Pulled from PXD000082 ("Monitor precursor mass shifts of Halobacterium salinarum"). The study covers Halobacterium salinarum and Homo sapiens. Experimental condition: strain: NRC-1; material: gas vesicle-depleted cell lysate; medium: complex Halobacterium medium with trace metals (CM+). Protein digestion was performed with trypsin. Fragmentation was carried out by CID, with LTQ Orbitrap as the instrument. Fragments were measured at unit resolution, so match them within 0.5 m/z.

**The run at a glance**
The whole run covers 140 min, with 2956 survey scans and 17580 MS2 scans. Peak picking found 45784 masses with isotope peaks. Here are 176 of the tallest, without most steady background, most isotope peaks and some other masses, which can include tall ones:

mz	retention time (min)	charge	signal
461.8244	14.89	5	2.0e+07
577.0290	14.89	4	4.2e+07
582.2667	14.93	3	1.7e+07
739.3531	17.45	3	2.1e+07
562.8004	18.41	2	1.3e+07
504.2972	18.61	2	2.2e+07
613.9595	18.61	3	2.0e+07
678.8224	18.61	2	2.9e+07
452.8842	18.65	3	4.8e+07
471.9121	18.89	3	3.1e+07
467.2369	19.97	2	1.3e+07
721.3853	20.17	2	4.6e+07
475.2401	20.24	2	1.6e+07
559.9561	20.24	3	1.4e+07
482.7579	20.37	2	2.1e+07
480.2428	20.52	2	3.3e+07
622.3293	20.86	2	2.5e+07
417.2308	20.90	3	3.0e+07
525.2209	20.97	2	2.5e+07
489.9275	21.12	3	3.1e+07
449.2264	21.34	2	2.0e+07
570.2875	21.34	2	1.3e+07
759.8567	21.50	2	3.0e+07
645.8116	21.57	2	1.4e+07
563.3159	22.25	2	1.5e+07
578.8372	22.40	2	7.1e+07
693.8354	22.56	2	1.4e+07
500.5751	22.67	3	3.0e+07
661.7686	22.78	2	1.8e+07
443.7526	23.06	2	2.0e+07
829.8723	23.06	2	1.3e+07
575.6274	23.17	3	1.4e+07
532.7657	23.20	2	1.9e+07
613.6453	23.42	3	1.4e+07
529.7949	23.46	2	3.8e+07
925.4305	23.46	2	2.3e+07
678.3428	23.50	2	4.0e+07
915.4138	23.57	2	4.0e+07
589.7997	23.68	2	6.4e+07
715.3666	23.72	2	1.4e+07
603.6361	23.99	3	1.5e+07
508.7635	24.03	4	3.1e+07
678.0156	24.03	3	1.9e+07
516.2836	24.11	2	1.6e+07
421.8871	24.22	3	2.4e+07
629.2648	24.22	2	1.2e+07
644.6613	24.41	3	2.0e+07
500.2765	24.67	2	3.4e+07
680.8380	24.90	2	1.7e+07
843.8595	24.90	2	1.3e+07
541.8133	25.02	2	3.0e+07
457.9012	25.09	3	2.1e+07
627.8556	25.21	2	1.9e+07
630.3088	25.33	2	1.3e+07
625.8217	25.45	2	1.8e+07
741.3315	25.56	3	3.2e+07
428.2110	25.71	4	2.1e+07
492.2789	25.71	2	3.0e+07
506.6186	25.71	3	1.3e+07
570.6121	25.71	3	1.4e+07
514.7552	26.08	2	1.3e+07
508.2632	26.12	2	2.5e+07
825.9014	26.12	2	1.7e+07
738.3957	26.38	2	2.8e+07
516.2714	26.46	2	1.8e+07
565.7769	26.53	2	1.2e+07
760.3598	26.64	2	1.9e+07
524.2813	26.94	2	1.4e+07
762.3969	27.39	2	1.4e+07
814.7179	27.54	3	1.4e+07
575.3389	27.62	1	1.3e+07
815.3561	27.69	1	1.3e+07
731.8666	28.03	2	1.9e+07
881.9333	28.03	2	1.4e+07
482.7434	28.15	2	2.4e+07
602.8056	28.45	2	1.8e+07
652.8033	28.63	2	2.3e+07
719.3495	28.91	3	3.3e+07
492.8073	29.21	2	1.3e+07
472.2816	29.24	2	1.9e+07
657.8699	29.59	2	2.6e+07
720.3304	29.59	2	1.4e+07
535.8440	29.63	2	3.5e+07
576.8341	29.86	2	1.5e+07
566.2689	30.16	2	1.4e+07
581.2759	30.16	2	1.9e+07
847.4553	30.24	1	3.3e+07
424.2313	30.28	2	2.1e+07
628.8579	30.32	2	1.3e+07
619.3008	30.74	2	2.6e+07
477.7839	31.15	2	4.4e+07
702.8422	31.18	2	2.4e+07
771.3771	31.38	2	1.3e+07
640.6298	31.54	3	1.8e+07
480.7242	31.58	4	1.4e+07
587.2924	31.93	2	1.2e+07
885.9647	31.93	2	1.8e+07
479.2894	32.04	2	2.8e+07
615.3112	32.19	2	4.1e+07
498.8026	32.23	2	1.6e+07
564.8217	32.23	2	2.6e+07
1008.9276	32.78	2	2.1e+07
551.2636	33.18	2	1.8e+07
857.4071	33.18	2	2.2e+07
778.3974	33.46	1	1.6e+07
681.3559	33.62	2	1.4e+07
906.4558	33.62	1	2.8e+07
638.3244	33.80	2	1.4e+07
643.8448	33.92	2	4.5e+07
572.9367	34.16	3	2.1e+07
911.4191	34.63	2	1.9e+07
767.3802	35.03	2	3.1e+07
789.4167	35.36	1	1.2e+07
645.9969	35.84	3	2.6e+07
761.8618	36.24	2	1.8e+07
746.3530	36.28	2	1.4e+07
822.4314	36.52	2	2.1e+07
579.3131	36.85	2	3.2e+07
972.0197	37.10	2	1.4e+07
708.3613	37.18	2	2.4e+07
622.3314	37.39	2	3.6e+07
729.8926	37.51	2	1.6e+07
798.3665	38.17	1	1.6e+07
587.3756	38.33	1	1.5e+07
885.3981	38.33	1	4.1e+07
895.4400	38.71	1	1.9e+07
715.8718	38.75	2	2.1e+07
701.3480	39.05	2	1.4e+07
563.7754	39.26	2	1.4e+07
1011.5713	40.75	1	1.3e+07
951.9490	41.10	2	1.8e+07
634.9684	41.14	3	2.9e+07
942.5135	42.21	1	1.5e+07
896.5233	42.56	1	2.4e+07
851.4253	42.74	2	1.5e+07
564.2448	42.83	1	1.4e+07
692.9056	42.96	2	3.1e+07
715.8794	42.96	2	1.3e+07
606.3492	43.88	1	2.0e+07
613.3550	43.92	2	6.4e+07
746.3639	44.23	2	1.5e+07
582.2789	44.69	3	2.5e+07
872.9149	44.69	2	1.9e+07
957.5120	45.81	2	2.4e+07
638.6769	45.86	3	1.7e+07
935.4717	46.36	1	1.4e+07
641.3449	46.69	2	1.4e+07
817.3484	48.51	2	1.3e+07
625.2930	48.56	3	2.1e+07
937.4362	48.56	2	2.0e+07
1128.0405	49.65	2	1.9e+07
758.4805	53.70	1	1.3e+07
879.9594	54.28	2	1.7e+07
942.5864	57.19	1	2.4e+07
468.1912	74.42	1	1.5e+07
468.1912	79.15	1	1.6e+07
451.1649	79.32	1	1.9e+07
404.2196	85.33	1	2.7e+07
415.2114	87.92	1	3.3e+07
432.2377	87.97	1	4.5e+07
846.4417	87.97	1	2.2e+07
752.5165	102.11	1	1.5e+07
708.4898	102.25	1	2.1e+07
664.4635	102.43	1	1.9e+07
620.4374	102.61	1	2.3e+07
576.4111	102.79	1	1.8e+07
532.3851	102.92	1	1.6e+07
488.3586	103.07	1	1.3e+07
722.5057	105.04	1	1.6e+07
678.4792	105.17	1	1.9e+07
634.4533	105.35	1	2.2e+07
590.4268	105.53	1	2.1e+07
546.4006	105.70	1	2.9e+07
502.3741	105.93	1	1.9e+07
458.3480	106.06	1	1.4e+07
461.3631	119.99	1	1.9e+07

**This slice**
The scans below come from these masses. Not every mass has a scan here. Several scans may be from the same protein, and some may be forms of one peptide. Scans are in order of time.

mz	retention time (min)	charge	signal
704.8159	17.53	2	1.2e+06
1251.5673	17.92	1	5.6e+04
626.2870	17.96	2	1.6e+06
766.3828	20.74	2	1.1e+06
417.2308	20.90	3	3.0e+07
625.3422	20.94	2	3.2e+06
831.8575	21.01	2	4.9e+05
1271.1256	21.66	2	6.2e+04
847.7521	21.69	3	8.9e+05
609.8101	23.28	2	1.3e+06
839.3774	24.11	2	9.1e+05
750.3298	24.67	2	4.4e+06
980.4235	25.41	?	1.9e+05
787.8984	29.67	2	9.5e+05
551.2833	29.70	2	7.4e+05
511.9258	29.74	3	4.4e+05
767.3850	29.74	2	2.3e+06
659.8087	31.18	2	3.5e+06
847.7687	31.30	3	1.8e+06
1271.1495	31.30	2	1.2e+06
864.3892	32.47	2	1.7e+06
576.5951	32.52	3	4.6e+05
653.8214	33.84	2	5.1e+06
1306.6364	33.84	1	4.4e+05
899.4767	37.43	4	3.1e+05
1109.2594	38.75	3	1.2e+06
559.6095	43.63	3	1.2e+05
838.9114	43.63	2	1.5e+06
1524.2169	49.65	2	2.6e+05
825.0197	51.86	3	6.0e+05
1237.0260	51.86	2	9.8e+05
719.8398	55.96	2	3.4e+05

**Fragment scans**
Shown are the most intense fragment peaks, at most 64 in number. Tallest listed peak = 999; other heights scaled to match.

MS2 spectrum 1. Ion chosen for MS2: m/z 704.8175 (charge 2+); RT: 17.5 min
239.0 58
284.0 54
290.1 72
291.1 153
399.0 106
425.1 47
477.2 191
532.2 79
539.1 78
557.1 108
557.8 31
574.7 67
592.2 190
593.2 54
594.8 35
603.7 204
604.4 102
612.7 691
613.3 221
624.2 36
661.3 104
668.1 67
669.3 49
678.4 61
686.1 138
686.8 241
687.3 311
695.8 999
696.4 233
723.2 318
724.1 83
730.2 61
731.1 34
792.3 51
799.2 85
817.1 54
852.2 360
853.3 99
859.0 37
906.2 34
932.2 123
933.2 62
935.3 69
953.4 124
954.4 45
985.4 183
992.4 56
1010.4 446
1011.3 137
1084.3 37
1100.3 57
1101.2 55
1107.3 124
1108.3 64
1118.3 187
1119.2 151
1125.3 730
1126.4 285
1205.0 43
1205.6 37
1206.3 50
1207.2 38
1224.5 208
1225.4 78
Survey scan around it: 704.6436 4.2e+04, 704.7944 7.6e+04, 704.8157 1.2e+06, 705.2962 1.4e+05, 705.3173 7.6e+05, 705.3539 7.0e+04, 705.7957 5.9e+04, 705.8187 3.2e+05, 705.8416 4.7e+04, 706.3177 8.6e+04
Likeliest peptide: ALVDGTEMDGESGK
How sure: secure, 99%
Protein: PUA domain protein (VNG_2646C, Q9HM93)
Fragment ions: b3 284.0 | y3 291.1 | b4 399.0 | y5 477.2 | b6-H2O 539.1 | b6 557.1 | y6 592.2 | y6 M+1 593.2 | y12-H2O++ 603.7 | y12++ 612.7 | prec-H2O++ 695.8 | y7 723.2 | y7 M+1 724.1 | b8-H2O 799.2 | y8 852.2 | y8 M+1 853.3 | b9 932.2 | b9 M+1 933.2 | y9-H2O 935.3 | y9 953.4 | y9 M+1 954.4 | y10-H2O 992.4 | y10 1010.4 | y10 M+1 1011.3 | b11-H2O 1100.3 | y11-H2O 1107.3 | b11 1118.3 | b11 M+1 1119.2 | y11 1125.3 | y11 M+1 1126.4 | b12 1205.6 | y12-H2O 1206.3 | y12-H2O M+1 1207.2 | y12 1224.5 | y12 M+1 1225.4

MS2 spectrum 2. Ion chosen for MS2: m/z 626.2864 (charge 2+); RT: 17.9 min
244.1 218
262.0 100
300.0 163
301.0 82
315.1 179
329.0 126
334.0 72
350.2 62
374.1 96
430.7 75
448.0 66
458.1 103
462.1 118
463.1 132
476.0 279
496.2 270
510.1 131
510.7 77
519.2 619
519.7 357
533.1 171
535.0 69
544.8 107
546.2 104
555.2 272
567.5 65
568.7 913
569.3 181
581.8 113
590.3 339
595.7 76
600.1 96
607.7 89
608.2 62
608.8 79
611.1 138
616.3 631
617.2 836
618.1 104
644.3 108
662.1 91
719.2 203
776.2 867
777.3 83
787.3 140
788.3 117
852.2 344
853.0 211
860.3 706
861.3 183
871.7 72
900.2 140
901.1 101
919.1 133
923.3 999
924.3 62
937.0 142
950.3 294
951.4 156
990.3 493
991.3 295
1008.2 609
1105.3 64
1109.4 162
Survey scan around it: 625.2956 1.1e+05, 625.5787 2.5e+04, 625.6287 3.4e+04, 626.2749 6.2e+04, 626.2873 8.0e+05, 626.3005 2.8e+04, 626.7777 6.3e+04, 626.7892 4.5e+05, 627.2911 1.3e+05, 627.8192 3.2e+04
Likeliest peptide: AAGEFGEGSMAPK
How sure: secure, 99%
Protein: Carbamate kinase (arcC, Q48295)
Fragment ions: y2 244.1 | y3 315.1 | b4 329.0 | a5 448.0 | b5-H2O 458.1 | y9++ 462.1 | b5 476.0 | y5 or b6 533.1 | y11++ 555.2 | y6 590.3 | prec-H2O++ 617.2 | b7 662.1 | y7 or b8 719.2 | y8 776.2 | y8 M+1 777.3 | y9 923.3 | y9 M+1 924.3 | b11-H2O 990.3 | b11-H2O M+1 991.3 | b11 1008.2 | b12 1105.3 | y11 1109.4

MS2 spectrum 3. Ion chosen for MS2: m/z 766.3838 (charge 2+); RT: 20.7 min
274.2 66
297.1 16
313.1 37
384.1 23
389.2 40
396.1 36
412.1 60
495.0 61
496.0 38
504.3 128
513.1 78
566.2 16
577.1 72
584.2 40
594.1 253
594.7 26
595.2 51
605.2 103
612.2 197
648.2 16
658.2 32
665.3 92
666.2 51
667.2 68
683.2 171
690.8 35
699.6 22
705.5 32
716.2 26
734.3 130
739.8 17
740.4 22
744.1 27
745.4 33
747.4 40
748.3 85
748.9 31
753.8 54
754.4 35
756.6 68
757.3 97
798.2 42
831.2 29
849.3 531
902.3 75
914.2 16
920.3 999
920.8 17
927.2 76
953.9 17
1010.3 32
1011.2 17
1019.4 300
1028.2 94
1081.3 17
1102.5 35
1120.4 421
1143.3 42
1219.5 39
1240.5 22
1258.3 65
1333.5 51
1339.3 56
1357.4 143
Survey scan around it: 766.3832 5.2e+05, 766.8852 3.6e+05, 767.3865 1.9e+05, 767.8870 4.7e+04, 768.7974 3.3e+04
Likeliest peptide: VVNVTVADETDDVR
How sure: secure, 99%
Protein: Replication A related protein (rpa, Q9HSP9)
Fragment ions: y2 274.2 | b3 313.1 | a4 384.1 | y3 389.2 | b4 412.1 | b5-H2O 495.0 | y4 504.3 | b5 513.1 | a6 584.2 | b6-H2O 594.1 | y5 605.2 | b6 612.2 | b7-H2O 665.3 | y12++ 667.2 | b7 683.2 | y6-H2O 716.2 | y6 734.3 | prec-H2O++ 757.3 | b8 798.2 | y7-H2O 831.2 | y7 849.3 | y8-H2O 902.3 | y8 920.3 | b9 927.2 | b10-H2O 1010.3 | b10-H2O M+1 1011.2 | y9 1019.4 | b10 1028.2 | y10-H2O 1102.5 | y10 1120.4 | b11 1143.3 | y11 1219.5 | b12-H2O 1240.5 | b12 1258.3 | y12 1333.5 | b13 1357.4

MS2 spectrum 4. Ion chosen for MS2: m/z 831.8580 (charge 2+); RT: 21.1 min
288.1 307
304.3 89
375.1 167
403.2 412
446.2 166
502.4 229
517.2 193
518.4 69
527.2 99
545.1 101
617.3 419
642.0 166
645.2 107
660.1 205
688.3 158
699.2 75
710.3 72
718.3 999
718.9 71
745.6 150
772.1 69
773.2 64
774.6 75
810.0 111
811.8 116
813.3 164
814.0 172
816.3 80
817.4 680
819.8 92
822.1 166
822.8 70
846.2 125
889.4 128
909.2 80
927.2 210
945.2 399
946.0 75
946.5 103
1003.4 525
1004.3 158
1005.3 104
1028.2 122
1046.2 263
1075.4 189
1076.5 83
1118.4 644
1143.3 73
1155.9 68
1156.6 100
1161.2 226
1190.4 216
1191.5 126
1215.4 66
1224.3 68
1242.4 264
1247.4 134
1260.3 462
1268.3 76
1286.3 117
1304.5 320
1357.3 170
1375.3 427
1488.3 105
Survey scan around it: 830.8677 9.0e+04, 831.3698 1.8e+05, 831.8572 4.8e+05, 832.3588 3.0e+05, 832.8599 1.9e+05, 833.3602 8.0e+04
Likeliest peptide: GDDAGEDGEVTDVDLR
How sure: secure, 99%
Protein: Large ribosomal subunit protein uL24 (rpl24, Q9HPC3)
Fragment ions: y2 288.1 | y3 403.2 | y4 or y9++ 502.4 | a6 517.2 | b6-H2O 527.2 | b6 545.1 | y5 617.3 | b7-H2O 642.0 | b7 660.1 | y13++ 688.3 | b8-H2O 699.2 | y6 718.3 | y7 817.4 | prec-H2O++ 822.8 | b9 846.2 | b10-H2O 927.2 | b10 945.2 | b10 M+1 946.0 | y8 946.5 | y9 1003.4 | y9 M+1 1004.3 | b11-H2O 1028.2 | b11 1046.2 | y10 1118.4 | b12-H2O 1143.3 | b12 1161.2 | b13-H2O 1242.4 | y11 1247.4 | b13 1260.3 | y12 1304.5 | b14-H2O 1357.3 | b14 or y13 1375.3 | b15 1488.3

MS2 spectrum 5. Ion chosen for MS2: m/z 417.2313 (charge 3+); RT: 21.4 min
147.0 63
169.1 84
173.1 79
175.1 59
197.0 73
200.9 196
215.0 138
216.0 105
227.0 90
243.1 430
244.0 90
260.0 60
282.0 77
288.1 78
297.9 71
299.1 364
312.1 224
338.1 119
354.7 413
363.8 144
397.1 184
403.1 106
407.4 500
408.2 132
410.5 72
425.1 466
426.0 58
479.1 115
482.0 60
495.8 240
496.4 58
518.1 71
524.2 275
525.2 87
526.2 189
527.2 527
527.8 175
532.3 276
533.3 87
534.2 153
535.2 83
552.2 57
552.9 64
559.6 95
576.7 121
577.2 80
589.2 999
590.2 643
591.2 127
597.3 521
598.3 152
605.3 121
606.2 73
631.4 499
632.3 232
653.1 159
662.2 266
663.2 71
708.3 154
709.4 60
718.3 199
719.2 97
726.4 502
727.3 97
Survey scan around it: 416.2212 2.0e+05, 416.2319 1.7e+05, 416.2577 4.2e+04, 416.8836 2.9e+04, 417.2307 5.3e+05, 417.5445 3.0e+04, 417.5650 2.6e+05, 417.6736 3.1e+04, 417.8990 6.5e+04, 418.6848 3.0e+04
Likeliest peptide: PVDIVEAEHIK
How sure: secure, 99%
Protein: Carbamate kinase (arcC, Q48295)
Fragment ions: y1 147.0 | a2 169.1 | b2 197.0 | y6+++ or y2-NH3 243.1 | y2 260.0 | y5++ 299.1 | b3 312.1 | y6++ 363.8 | y3 397.1 | b4 425.1 | b4 M+1 426.0 | b9++ 495.8 | b5 524.2 | b5 M+1 525.2 | y4 526.2 | y9++ 527.2 | b10++ 552.2 | y10++ 576.7 | y5 597.3 | y5 M+1 598.3 | y6 726.4 | y6 M+1 727.3

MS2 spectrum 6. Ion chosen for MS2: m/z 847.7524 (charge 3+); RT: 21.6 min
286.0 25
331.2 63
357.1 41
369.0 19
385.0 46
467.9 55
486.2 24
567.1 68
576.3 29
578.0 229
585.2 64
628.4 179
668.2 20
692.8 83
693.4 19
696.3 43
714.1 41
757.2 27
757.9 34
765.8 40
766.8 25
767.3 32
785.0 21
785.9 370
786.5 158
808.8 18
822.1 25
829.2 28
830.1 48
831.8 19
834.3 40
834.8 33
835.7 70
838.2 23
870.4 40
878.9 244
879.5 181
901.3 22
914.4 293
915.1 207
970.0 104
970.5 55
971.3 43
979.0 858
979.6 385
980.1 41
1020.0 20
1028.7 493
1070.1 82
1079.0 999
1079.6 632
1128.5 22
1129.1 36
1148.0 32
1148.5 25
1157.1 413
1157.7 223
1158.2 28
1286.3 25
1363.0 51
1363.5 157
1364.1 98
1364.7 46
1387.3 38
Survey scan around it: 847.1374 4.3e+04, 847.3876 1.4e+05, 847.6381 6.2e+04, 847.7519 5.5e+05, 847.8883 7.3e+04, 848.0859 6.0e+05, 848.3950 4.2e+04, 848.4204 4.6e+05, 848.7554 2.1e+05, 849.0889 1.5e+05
Likeliest peptide: VEGVTVEAADGEETPRPVESSNLR
How sure: secure, 99%
Protein: Large ribosomal subunit protein uL24 (rpl24, Q9HPC3)
Fragment ions: y5 576.3 | y10++ 578.0 | y11++ 628.4 | y12++ 692.8 | y14++ 785.9 | y16++ 878.9 | y17++ 914.4 | y18-H2O++ 970.0 | y18++ 979.0 | b11 or y19++ 1028.7 | y20-H2O++ 1070.1 | y20++ 1079.0 | y22++ 1157.1 | b12 1157.7

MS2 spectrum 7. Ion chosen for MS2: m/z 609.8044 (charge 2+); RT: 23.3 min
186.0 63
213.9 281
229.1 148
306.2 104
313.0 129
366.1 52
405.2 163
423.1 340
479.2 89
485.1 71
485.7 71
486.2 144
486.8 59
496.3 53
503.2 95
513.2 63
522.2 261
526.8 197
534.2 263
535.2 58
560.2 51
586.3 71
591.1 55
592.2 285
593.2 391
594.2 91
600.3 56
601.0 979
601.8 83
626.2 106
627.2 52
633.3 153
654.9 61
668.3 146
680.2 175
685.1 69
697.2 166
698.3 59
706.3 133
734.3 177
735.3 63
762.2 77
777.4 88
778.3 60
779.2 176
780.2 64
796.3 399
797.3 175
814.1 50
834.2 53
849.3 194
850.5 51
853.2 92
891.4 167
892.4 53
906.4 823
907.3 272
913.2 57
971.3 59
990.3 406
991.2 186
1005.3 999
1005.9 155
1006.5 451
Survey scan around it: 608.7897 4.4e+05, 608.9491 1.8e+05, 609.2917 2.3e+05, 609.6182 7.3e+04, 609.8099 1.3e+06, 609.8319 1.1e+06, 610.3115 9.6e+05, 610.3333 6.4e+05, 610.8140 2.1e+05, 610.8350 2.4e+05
Likeliest peptide: VNVGDTVEVMR
How sure: probable, 90%
Protein: Large ribosomal subunit protein uL24 (rpl24, Q9HPC3)
Fragment ions: a2 186.0 | b2 213.9 | y2 306.2 | b3 313.0 | y3 405.2 | b5 485.1 | y9++ 503.2 | y4 534.2 | y4 M+1 535.2 | y10++ 560.2 | b6 586.3 | prec-H2O++ 601.0 | y5 633.3 | b7-NH3 668.3 | y6 734.3 | y6 M+1 735.3 | b8-H2O 796.3 | y7 849.3 | y7 M+1 850.5 | y8 906.4 | y8 M+1 907.3 | y9 1005.3

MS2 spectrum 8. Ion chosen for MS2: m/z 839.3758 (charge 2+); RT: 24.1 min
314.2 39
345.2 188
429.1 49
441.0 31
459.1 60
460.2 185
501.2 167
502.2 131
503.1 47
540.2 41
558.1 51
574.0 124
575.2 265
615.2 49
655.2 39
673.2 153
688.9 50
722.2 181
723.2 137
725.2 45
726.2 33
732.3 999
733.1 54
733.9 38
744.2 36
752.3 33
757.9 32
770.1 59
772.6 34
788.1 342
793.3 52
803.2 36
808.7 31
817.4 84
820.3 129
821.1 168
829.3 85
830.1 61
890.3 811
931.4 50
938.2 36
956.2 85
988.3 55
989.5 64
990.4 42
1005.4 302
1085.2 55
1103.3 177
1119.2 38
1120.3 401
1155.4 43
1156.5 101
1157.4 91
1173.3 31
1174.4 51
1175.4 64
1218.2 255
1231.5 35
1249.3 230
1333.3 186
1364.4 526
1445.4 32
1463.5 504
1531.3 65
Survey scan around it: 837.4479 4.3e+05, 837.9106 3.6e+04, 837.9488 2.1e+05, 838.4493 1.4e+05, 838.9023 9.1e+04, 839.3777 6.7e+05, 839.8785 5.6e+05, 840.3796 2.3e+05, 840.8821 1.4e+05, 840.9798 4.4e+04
Likeliest peptide: TIVDEDDPAFDDPTK
How sure: secure, 99%
Protein: Carbamate kinase (arcC, Q48295)
Fragment ions: b3 314.2 | y3 345.2 | b4 429.1 | y4 460.2 | b5-H2O 540.2 | y5 575.2 | b6-H2O 655.2 | b6 673.2 | y6 722.2 | y13++ 732.3 | b7-H2O 770.1 | b7 788.1 | y7 793.3 | y8 890.3 | b9-H2O 938.2 | b9 956.2 | y9-NH3 988.3 | y9 1005.4 | b10-H2O 1085.2 | b10 1103.3 | y10 1120.3 | b11 1218.2 | y11-H2O 1231.5 | y11 1249.3 | b12 1333.3 | y12 1364.4 | y13-H2O 1445.4 | y13 1463.5 | b14 1531.3

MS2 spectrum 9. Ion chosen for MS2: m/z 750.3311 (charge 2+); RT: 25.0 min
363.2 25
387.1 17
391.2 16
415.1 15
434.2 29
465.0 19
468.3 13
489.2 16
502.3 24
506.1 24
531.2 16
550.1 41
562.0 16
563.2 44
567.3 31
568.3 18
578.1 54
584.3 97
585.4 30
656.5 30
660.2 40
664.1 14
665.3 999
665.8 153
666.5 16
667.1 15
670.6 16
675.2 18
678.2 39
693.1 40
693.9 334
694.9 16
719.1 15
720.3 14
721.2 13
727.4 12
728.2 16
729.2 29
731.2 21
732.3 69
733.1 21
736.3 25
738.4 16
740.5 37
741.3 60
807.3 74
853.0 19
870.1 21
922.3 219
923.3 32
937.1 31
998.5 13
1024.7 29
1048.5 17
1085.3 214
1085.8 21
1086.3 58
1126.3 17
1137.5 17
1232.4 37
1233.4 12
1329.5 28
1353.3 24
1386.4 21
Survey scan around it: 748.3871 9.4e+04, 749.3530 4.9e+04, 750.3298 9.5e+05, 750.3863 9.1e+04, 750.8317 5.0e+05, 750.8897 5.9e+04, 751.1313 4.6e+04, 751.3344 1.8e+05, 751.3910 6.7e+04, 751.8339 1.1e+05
Likeliest peptide: IGPFYDEDEASEK
How sure: secure, 99%
Protein: Carbamate kinase (arcC, Q48295)
Fragment ions: y3 363.2 | y4 434.2 | a5 550.1 | y5 563.2 | b5 578.1 | y6-H2O 660.2 | y11++ 665.3 | y6 678.2 | y12++ 693.9 | prec-H2O++ 741.3 | y7 807.3 | y8 922.3 | y8 M+1 923.3 | y9 1085.3 | y10 1232.4 | y10 M+1 1233.4 | y11 1329.5 | b12 1353.3 | y12 1386.4

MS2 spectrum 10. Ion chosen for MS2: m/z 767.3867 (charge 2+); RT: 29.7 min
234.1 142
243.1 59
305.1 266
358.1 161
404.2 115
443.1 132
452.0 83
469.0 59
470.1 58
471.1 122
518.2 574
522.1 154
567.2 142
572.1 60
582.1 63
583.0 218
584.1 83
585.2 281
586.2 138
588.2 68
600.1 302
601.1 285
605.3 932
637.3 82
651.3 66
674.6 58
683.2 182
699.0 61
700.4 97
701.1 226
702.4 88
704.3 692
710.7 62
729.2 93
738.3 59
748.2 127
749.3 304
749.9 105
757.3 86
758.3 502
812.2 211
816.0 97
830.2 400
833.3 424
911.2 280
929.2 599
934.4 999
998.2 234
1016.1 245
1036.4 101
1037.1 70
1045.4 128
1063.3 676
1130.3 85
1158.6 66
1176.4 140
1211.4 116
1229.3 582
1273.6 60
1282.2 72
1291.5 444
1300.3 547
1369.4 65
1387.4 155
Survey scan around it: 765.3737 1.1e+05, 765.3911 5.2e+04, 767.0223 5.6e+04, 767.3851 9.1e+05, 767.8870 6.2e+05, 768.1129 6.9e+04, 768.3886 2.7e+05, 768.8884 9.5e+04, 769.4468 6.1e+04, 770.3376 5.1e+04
Likeliest peptide: IEDLETEVSNVASK
How sure: secure, 99%
Protein: Arl cluster protein ArlCE (arlCE, Q9HQY0)
Fragment ions: y2 234.1 | b2 243.1 | y3 305.1 | b3 358.1 | y4 404.2 | a4 443.1 | b4 471.1 | y5 518.2 | a5 572.1 | b5-H2O 582.1 | y6-NH3 588.2 | b5 600.1 | y6 605.3 | b6-H2O 683.2 | b6 701.1 | y7 704.3 | y13++ 710.7 | prec-H2O++ 758.3 | b7-H2O 812.2 | b7 830.2 | y8 833.3 | b8-H2O 911.2 | b8 929.2 | y9 934.4 | b9-H2O 998.2 | b9 1016.1 | y10-H2O 1045.4 | y10 1063.3 | b10 1130.3 | y11-H2O 1158.6 | y11 1176.4 | b11-H2O 1211.4 | b11 1229.3 | y12-H2O 1273.6 | y12 1291.5 | b12 1300.3 | b13-H2O 1369.4 | b13 1387.4

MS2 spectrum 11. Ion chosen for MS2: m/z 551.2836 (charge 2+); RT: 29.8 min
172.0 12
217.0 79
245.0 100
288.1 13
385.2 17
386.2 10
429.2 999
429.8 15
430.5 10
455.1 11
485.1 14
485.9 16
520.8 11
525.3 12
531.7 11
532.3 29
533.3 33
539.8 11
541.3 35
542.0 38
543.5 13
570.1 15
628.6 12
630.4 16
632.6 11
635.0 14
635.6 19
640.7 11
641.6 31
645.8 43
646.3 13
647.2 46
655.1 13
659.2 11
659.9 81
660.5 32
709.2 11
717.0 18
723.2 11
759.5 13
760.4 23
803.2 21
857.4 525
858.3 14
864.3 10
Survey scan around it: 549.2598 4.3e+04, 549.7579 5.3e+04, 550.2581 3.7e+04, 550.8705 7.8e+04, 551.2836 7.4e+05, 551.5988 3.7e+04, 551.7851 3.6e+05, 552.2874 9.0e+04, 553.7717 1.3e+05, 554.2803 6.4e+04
Likeliest peptide: MLPLDDELR
How sure: secure, 99%
Protein: XerC/D-like integrase (VNG_0209H, Q9HSI7)
Fragment ions: a2 217.0 | b2 245.0 | y7++ 429.2 | y4 532.3 | y5 647.2 | y6 760.4 | y7 857.4 | y7 M+1 858.3

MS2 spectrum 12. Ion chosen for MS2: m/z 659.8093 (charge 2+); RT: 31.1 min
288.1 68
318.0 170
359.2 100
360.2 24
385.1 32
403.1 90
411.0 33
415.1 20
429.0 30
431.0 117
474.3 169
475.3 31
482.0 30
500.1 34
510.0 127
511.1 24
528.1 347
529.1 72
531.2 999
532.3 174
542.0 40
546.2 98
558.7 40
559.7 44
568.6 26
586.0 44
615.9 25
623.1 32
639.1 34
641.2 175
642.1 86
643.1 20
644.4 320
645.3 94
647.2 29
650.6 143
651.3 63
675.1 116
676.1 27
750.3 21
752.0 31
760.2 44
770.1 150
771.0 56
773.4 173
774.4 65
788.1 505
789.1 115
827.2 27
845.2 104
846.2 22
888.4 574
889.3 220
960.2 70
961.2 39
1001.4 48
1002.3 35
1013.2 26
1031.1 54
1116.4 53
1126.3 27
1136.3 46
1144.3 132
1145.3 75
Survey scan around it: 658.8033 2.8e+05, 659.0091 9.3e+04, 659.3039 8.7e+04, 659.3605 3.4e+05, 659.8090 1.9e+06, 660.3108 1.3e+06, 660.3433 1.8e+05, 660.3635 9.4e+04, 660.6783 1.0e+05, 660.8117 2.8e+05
Likeliest peptide: SDDIDEIGDALR
How sure: secure, 99%
Protein: PUA domain protein (VNG_2646C, Q9HM93)
Fragment ions: y2 288.1 | b3 318.0 | y3 359.2 | y3 M+1 360.2 | a4 403.1 | b4 431.0 | y4 474.3 | y4 M+1 475.3 | b5-H2O 528.1 | b5-H2O M+1 529.1 | y5 531.2 | y5 M+1 532.3 | b5 546.2 | y6 644.4 | y6 M+1 645.3 | a6 647.2 | prec-H2O++ 650.6 | b6 675.1 | b6 M+1 676.1 | b7-H2O 770.1 | b7-H2O M+1 771.0 | y7 773.4 | y7 M+1 774.4 | b7 788.1 | b7 M+1 789.1 | b8-H2O 827.2 | b8 845.2 | b8 M+1 846.2 | y8 888.4 | y8 M+1 889.3 | b9 960.2 | b9 M+1 961.2 | y9 1001.4 | y9 M+1 1002.3 | b10-H2O 1013.2 | b11-H2O 1126.3 | b11 1144.3 | b11 M+1 1145.3

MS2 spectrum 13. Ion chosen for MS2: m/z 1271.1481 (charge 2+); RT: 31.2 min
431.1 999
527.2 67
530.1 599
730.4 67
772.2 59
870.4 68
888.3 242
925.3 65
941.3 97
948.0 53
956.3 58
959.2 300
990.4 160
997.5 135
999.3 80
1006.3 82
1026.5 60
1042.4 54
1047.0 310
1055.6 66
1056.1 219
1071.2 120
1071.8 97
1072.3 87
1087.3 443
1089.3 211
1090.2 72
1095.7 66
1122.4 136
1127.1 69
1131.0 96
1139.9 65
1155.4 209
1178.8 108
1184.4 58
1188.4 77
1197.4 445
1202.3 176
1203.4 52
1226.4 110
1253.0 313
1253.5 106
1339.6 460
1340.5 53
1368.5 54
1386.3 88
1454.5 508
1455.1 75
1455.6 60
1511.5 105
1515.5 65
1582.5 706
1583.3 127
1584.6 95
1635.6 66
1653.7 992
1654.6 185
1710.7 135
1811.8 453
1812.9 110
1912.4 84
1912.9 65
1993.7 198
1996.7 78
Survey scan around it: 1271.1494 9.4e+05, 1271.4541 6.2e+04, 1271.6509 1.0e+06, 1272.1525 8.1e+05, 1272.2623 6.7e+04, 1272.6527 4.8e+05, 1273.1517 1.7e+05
Likeliest peptide: AIITKPETATEALDGAAGTTVVPADE
How sure: secure, 99%
Protein: Carbamate kinase (arcC, Q48295)
Fragment ions: y4 431.1 | b5 527.2 | y5 530.1 | y9 888.3 | b9 925.3 | y10-H2O 941.3 | y10 959.2 | b21-H2O++ 997.5 | b21++ 1006.3 | b10 1026.5 | b22++ 1056.1 | y22++ 1071.8 | y12 1087.3 | y23++ 1122.4 | b24-H2O++ 1131.0 | b24++ 1139.9 | b11 1155.4 | y24++ 1178.8 | y13-H2O 1184.4 | b25++ 1197.4 | y13 1202.3 | y13 M+1 1203.4 | b12 or y25-H2O++ 1226.4 | b13 1339.6 | b13 M+1 1340.5 | y15-H2O 1368.5 | b14 1454.5 | b15 1511.5 | y16 1515.5 | b16 1582.5 | b16 M+1 1583.3 | b17-H2O 1635.6 | b17 1653.7 | b17 M+1 1654.6 | b18 1710.7 | b19 1811.8 | b19 M+1 1812.9 | b20 1912.9 | y21-H2O 1996.7

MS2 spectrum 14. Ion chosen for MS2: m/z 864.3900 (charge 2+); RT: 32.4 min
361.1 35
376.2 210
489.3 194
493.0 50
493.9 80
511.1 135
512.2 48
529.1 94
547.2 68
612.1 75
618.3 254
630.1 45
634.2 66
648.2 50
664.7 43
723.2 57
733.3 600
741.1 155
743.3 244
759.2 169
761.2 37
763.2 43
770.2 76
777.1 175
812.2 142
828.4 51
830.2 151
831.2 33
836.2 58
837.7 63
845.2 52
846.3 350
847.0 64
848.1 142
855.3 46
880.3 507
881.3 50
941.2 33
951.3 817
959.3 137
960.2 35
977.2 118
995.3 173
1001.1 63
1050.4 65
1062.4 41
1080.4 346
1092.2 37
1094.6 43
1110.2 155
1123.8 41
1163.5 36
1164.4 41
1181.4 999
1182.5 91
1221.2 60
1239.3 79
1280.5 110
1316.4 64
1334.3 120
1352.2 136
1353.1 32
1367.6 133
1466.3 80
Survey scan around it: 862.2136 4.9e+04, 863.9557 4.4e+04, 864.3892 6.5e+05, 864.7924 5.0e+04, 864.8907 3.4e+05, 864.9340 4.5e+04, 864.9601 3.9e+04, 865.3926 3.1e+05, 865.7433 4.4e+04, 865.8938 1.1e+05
Likeliest peptide: STGDSVTEAFDEINSR
How sure: secure, 99%
Protein: Tubulin-like protein CetZ (ftsZ4, Q9HSE9)
Fragment ions: b4 361.1 | y3 376.2 | y4 489.3 | b6-H2O 529.1 | b6 547.2 | y5 618.3 | b7-H2O 630.1 | b7 648.2 | y6 733.3 | b8-H2O 759.2 | y14++ 770.2 | b8 777.1 | b9-H2O 830.2 | b9-H2O M+1 831.2 | b9 848.1 | prec-H2O++ 855.3 | y7 880.3 | y7 M+1 881.3 | y8 951.3 | b10-H2O 977.2 | b10 995.3 | y9-H2O 1062.4 | y9 1080.4 | b11 1110.2 | y10-H2O 1163.5 | y10-NH3 1164.4 | y10 1181.4 | y10 M+1 1182.5 | b12 1239.3 | y11 1280.5 | y12 1367.6 | b14 1466.3

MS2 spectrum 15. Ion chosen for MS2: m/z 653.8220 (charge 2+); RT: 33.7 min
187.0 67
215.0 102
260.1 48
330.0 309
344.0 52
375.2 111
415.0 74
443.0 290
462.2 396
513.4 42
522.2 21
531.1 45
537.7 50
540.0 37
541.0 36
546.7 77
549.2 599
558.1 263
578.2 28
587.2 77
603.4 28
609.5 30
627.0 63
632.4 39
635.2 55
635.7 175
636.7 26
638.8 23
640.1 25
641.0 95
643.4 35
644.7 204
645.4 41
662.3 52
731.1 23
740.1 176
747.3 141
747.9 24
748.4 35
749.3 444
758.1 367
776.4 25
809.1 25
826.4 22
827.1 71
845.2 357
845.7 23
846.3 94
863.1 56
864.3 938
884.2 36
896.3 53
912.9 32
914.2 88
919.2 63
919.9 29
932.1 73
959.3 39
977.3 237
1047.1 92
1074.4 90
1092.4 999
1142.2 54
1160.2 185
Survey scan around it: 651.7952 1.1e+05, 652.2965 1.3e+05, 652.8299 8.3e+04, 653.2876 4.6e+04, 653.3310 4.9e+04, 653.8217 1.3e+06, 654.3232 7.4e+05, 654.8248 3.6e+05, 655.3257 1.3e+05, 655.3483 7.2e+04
Likeliest peptide: DVDLDSLSSDLK
How sure: secure, 99%
Protein: Protein translation factor SUI1 homolog (VNG_2584C, Q9HME3)
Fragment ions: a2 187.0 | b2 215.0 | y2 260.1 | b3 330.0 | y3 or y7++ 375.2 | a4 415.0 | b4 443.0 | y4 462.2 | y5-H2O 531.1 | b5-H2O 540.0 | y10++ 546.7 | y5 549.2 | b5 558.1 | b6-H2O 627.0 | prec-H2O++ 644.7 | y6 662.3 | b7-H2O 740.1 | y7 749.3 | b7 758.1 | b8-H2O 827.1 | b8 845.2 | y8 864.3 | b9-H2O 914.2 | b9 932.1 | y9-H2O 959.3 | y9 977.3 | b10 1047.1 | y10-H2O 1074.4 | y10 1092.4 | b11 1160.2

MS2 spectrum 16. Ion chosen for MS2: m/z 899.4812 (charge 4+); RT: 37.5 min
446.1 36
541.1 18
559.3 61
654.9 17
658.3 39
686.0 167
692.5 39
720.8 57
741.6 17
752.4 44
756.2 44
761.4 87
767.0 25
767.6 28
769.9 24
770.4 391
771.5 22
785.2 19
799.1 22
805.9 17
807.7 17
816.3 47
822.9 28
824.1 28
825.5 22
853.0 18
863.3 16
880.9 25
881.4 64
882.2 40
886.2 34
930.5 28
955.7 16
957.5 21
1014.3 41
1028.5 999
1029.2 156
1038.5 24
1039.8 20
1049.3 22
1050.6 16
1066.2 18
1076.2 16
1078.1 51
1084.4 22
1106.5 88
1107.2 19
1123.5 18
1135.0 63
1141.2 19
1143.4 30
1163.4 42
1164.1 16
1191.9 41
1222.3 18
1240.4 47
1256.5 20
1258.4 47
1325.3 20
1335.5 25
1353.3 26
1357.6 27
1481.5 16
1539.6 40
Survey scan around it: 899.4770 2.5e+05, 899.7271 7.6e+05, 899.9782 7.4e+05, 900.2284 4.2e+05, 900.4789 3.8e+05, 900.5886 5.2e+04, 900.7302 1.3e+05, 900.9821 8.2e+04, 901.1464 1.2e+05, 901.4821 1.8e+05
Likeliest peptide: TLVETGKPVISSGGGGVPVVEDGDSLTGVAAVIDKDR
How sure: probable, 90%
Protein: Carbamate kinase (arcC, Q48295)
Fragment ions: y20+++ 686.0 | b15++ 692.5 | b17-H2O++ 761.4 | b17++ 770.4 | y18++ 930.5 | y20++ 1028.5 | b10 1038.5 | y21++ 1078.1 | y22++ 1106.5

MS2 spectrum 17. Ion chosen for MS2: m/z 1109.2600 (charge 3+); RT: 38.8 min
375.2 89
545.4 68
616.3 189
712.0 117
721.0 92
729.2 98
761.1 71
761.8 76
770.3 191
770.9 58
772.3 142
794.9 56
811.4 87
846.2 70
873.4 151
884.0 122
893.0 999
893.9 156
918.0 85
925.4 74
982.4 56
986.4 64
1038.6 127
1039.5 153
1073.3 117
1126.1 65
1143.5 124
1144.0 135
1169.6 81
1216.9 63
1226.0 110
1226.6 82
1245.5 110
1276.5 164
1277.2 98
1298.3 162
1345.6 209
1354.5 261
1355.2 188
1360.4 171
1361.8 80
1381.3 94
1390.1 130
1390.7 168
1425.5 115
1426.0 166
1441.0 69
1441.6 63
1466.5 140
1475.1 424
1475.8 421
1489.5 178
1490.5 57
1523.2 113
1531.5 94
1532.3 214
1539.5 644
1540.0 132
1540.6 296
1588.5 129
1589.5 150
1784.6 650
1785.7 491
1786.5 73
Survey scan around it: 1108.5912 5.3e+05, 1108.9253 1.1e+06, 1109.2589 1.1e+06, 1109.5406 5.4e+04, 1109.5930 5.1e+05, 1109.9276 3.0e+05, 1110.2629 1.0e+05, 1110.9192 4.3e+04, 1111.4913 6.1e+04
Likeliest peptide: TLVETGKPVISSGGGGVPVVEDGDSLTGVAAVIDK at M+2
How sure: secure, 99%
Protein: Carbamate kinase (arcC, Q48295)
Fragment ions: y3 375.2 | y5 545.4 | y6 616.3 | b16++ 721.0 | b7 729.2 | b17-H2O++ 761.1 | b17++ 770.3 | y8 772.3 | y16++ 794.9 | y9 873.4 | y18-H2O++ 884.0 | y18++ 893.0 | b20++ 918.0 | b9 925.4 | b21++ 982.4 | y10 986.4 | b10 1038.6 | y11 1073.3 | b24++ 1126.1 | y25++ 1144.0 | b25++ 1169.6 | b26-H2O++ 1216.9 | b26++ 1226.0 | y13 1245.5 | b27++ 1276.5 | y28++ 1298.3 | b29-H2O++ 1345.6 | b29++ 1354.5 | y14 1360.4 | b30++ 1390.1 | y30++ 1390.7 | b31++ 1426.0 | y31++ 1441.0 | b32++ 1475.1 | y15 1489.5 | y15 M+1 1490.5 | b33++ 1532.3 | b17 1539.5 | y16 1588.5 | b34++ 1589.5 | y18 1784.6 | y18 M+1 1785.7

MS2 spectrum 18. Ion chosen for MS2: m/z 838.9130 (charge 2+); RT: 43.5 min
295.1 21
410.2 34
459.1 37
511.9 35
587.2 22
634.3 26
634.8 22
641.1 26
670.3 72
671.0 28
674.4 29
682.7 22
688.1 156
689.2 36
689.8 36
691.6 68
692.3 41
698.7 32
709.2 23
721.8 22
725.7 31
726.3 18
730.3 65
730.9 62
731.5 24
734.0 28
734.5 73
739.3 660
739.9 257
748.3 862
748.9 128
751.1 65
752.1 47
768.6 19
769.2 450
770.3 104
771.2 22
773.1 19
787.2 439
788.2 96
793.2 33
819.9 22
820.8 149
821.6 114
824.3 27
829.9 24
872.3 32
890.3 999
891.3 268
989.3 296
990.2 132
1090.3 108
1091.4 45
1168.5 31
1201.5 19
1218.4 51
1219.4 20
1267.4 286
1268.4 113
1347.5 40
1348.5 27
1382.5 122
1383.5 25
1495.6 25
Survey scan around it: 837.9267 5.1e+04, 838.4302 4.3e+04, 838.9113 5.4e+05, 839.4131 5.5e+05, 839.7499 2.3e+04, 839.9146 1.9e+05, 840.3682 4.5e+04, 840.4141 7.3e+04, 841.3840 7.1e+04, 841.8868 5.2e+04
Likeliest peptide: DTIEQTVPHFVDLY
How sure: secure, 99%
Protein: Carbamate kinase (arcC, Q48295)
Fragment ions: y2 295.1 | b4 459.1 | b5 587.2 | b6-NH3 671.0 | y11++ 674.4 | b6 688.1 | b6 M+1 689.2 | y12++ 730.9 | b13-H2O++ 739.3 | b13++ 748.3 | b7-H2O 769.2 | b7-H2O M+1 770.3 | b7 787.2 | b7 M+1 788.2 | y6 793.2 | prec-H2O++ 829.9 | y7-H2O 872.3 | y7 890.3 | y7 M+1 891.3 | y8 989.3 | y8 M+1 990.2 | y9 1090.3 | y9 M+1 1091.4 | b10 1168.5 | y10-NH3 1201.5 | y10 1218.4 | y10 M+1 1219.4 | b11 1267.4 | b11 M+1 1268.4 | y11 1347.5 | y11 M+1 1348.5 | b12 1382.5 | b12 M+1 1383.5 | b13 1495.6

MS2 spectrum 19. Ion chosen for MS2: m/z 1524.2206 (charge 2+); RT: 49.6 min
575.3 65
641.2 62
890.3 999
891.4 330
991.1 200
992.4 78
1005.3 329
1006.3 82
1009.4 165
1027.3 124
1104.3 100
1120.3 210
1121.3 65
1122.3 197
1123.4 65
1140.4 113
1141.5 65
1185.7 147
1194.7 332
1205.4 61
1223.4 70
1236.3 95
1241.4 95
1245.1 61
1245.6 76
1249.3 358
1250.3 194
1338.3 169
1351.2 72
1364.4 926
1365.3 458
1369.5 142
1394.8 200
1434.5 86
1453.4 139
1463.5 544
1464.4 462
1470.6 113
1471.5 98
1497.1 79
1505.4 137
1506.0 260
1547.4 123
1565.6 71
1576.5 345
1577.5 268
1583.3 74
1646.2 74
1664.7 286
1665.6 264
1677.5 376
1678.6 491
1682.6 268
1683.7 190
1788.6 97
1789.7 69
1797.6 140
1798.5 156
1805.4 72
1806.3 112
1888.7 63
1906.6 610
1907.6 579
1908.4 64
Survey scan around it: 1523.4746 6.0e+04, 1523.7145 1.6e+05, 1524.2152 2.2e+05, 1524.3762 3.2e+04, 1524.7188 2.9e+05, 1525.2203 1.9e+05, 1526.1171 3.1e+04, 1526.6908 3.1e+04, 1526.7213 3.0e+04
Likeliest peptide: EELGETPATVITQTIVDEDDPAFDDPTK at M+1
How sure: secure, 99%
Protein: Carbamate kinase (arcC, Q48295)
Fragment ions: y5 575.3 | b6-H2O 641.2 | y8 890.3 | y8 M+1 891.4 | y9 1005.3 | y9 M+1 1006.3 | b10-H2O 1009.4 | b10 1027.3 | y10 1120.3 | y10 M+1 1121.3 | b11-H2O 1122.3 | b11 1140.4 | b11 M+1 1141.5 | y22++ 1194.7 | b12-H2O 1223.4 | b12 1241.4 | y23++ 1245.1 | y11 1249.3 | y11 M+1 1250.3 | y25++ 1338.3 | y12 1364.4 | y12 M+1 1365.3 | b13 1369.5 | y26++ 1394.8 | y13 1463.5 | y13 M+1 1464.4 | b14 1470.6 | b14 M+1 1471.5 | b15-H2O 1565.6 | y14 1576.5 | y14 M+1 1577.5 | b16-H2O 1664.7 | b16-H2O M+1 1665.6 | y15 1677.5 | y16-NH3 1788.6 | y16-NH3 M+1 1789.7 | y17-H2O 1888.7 | y17 1906.6 | y17 M+1 1907.6

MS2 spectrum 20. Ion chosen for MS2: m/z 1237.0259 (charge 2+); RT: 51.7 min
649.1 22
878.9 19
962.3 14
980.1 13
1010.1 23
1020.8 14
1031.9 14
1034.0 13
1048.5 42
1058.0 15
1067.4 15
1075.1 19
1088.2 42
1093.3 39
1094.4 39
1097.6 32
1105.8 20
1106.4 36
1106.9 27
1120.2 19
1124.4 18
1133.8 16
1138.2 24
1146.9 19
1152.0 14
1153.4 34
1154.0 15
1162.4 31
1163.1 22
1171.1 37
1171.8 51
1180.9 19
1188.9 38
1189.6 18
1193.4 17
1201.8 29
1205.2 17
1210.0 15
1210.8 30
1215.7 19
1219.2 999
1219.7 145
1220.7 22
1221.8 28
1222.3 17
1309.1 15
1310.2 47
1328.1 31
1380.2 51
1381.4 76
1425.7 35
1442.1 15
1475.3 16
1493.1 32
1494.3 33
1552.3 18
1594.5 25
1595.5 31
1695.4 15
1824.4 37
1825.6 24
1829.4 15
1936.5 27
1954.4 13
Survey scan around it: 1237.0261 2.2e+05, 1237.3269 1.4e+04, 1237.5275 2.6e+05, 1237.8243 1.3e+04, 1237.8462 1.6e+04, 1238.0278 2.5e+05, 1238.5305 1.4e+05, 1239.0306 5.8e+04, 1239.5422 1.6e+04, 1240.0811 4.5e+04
Likeliest peptide: NFGTEDEEELSELTTEEAADML
How sure: probable, 90%
Protein: Carbamate kinase (arcC, Q48295)
Fragment ions: y6 649.1 | y10 1093.3 | b12 1380.2 | b14 1594.5 | b16 1824.4 | b16 M+1 1825.6 | b17-NH3 1936.5

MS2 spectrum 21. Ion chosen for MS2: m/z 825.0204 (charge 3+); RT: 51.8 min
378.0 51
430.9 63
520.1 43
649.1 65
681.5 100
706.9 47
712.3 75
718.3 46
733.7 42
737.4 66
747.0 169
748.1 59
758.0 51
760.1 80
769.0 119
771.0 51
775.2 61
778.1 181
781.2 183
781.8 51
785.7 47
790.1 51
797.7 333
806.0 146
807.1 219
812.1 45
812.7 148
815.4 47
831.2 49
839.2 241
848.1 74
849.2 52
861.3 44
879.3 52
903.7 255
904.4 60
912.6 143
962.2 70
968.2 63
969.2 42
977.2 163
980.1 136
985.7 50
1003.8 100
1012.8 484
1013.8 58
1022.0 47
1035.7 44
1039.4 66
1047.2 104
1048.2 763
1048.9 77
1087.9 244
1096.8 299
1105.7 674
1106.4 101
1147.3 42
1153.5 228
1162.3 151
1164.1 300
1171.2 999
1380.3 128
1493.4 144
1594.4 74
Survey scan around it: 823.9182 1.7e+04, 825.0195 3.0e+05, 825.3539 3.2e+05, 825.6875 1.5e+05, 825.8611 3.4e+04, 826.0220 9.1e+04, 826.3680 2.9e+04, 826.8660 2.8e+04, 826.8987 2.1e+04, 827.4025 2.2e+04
The same neutral mass as scan 20, at another charge and at about the same time. Recurring here: that scan's b12, b14 and y6.
Likeliest peptide: NFGTEDEEELSELTTEEAADML
How sure: probable, 90%
Protein: Carbamate kinase (arcC, Q48295)
Fragment ions: y3 378.0 | y4-H2O 430.9 | y5 520.1 | y6 649.1 | b12-H2O++ 681.5 | b13++ 747.0 | y7-H2O 760.1 | y7 778.1 | b14++ 797.7 | b15-H2O++ 839.2 | b15++ 848.1 | y8-H2O 861.3 | b16-H2O++ 903.7 | b16++ 912.6 | y9-H2O 962.2 | b17-H2O++ 968.2 | b17++ 977.2 | y9 980.1 | b18-H2O++ 1003.8 | b18++ 1012.8 | b19-H2O++ 1039.4 | b19++ 1048.2 | b20-H2O++ 1096.8 | b20++ 1105.7 | b21-H2O++ 1162.3 | b10 1164.1 | b21++ 1171.2 | b12 1380.3 | b13 1493.4 | b14 1594.4

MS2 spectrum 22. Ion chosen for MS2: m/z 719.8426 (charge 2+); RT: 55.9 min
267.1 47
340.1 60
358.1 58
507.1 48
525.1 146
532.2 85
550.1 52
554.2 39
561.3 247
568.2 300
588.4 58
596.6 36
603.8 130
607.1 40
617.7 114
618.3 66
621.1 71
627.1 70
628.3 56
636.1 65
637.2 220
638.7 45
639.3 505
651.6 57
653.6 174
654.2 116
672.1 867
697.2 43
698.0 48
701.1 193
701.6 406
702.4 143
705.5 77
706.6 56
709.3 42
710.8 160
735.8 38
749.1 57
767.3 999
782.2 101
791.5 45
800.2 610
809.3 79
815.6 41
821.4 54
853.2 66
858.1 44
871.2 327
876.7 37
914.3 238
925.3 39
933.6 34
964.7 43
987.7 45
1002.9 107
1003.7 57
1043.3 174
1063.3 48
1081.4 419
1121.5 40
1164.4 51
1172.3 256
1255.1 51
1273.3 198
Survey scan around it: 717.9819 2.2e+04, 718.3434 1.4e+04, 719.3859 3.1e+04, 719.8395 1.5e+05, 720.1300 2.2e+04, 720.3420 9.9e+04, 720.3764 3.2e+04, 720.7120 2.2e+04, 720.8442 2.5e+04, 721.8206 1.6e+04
Likeliest peptide: ELDPLAQFEETF
How sure: secure, 99%
Protein: XerC/D-like integrase (VNG_0209H, Q9HSI7)
Fragment ions: y2 267.1 | b3-H2O 340.1 | b3 358.1 | y4-H2O 507.1 | y4 525.1 | b5-H2O 550.1 | b5 568.2 | b6-H2O 621.1 | b6 639.3 | y5-H2O 654.2 | y5 672.1 | prec-H2O++ 710.8 | b7 767.3 | y6-H2O 782.2 | y6 800.2 | y7-H2O 853.2 | y7 871.2 | b8 914.3 | b9 1043.3 | y9-H2O 1063.3 | y9 1081.4 | b10 1172.3 | b11 1273.3

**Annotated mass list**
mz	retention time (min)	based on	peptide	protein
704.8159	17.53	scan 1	ALVDGTEMDGESGK	PUA domain protein (Q9HM93)
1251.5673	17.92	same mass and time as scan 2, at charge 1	AAGEFGEGSMAPK	arcC
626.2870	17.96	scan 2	AAGEFGEGSMAPK	arcC
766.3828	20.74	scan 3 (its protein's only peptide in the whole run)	VVNVTVADETDDVR	rpa (rests on one peptide)
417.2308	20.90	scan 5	PVDIVEAEHIK	arcC
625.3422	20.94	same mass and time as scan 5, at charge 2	PVDIVEAEHIK	arcC
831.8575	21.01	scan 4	GDDAGEDGEVTDVDLR	rpl24
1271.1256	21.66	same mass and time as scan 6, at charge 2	VEGVTVEAADGEETPRPVESSNLR	rpl24
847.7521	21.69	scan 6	VEGVTVEAADGEETPRPVESSNLR	rpl24
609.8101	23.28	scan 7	VNVGDTVEVMR	rpl24
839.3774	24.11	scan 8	TIVDEDDPAFDDPTK	arcC
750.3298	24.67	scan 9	IGPFYDEDEASEK	arcC
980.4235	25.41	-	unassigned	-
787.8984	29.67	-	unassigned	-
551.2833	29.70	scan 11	MLPLDDELR	XerC/D-like integrase (Q9HSI7)
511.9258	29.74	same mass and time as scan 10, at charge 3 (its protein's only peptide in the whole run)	IEDLETEVSNVASK	arlCE (rests on one peptide)
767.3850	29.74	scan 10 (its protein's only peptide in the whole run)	IEDLETEVSNVASK	arlCE (rests on one peptide)
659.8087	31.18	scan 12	SDDIDEIGDALR	PUA domain protein (Q9HM93)
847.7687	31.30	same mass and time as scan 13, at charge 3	AIITKPETATEALDGAAGTTVVPADE	arcC
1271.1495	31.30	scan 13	AIITKPETATEALDGAAGTTVVPADE	arcC
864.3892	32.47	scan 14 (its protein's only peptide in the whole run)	STGDSVTEAFDEINSR	ftsZ4 (rests on one peptide)
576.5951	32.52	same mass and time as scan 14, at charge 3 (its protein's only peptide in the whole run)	STGDSVTEAFDEINSR	ftsZ4 (rests on one peptide)
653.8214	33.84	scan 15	DVDLDSLSSDLK	VNG_2584C
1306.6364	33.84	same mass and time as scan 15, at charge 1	DVDLDSLSSDLK	VNG_2584C
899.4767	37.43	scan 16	TLVETGKPVISSGGGGVPVVEDGDSLTGVAAVIDKDR	arcC
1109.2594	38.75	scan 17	TLVETGKPVISSGGGGVPVVEDGDSLTGVAAVIDK at M+2	arcC
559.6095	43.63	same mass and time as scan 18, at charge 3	DTIEQTVPHFVDLY	arcC
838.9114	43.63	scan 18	DTIEQTVPHFVDLY	arcC
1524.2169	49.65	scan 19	EELGETPATVITQTIVDEDDPAFDDPTK at M+1	arcC
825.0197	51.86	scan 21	NFGTEDEEELSELTTEEAADML	arcC
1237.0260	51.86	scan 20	NFGTEDEEELSELTTEEAADML	arcC
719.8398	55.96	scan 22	ELDPLAQFEETF	XerC/D-like integrase (Q9HSI7)

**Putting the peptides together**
- Scans 1 and 12: 2 peptides of PUA domain protein (VNG_2646C, Q9HM93). These scans cover residues 11-22 and 129-142 of its 159 residues.
- Scans 2, 5, 8, 9, 13, 16, 17, 18, 19, 20 and 21: 10 peptides of Carbamate kinase (arcC, Q48295). These scans cover residues 26-39, 94-121, 123-135, 160-207, 233-267 and 282-307 of its 307 residues.
- Scans 4, 6 and 7: 3 peptides of Large ribosomal subunit protein uL24 (rpl24, Q9HPC3). These scans cover residues 43-69 and 75-98 of its 118 residues.
- Scans 11 and 22: 2 peptides of XerC/D-like integrase (VNG_0209H, Q9HSI7). These scans cover residues 17-28 and 237-245 of its 344 residues.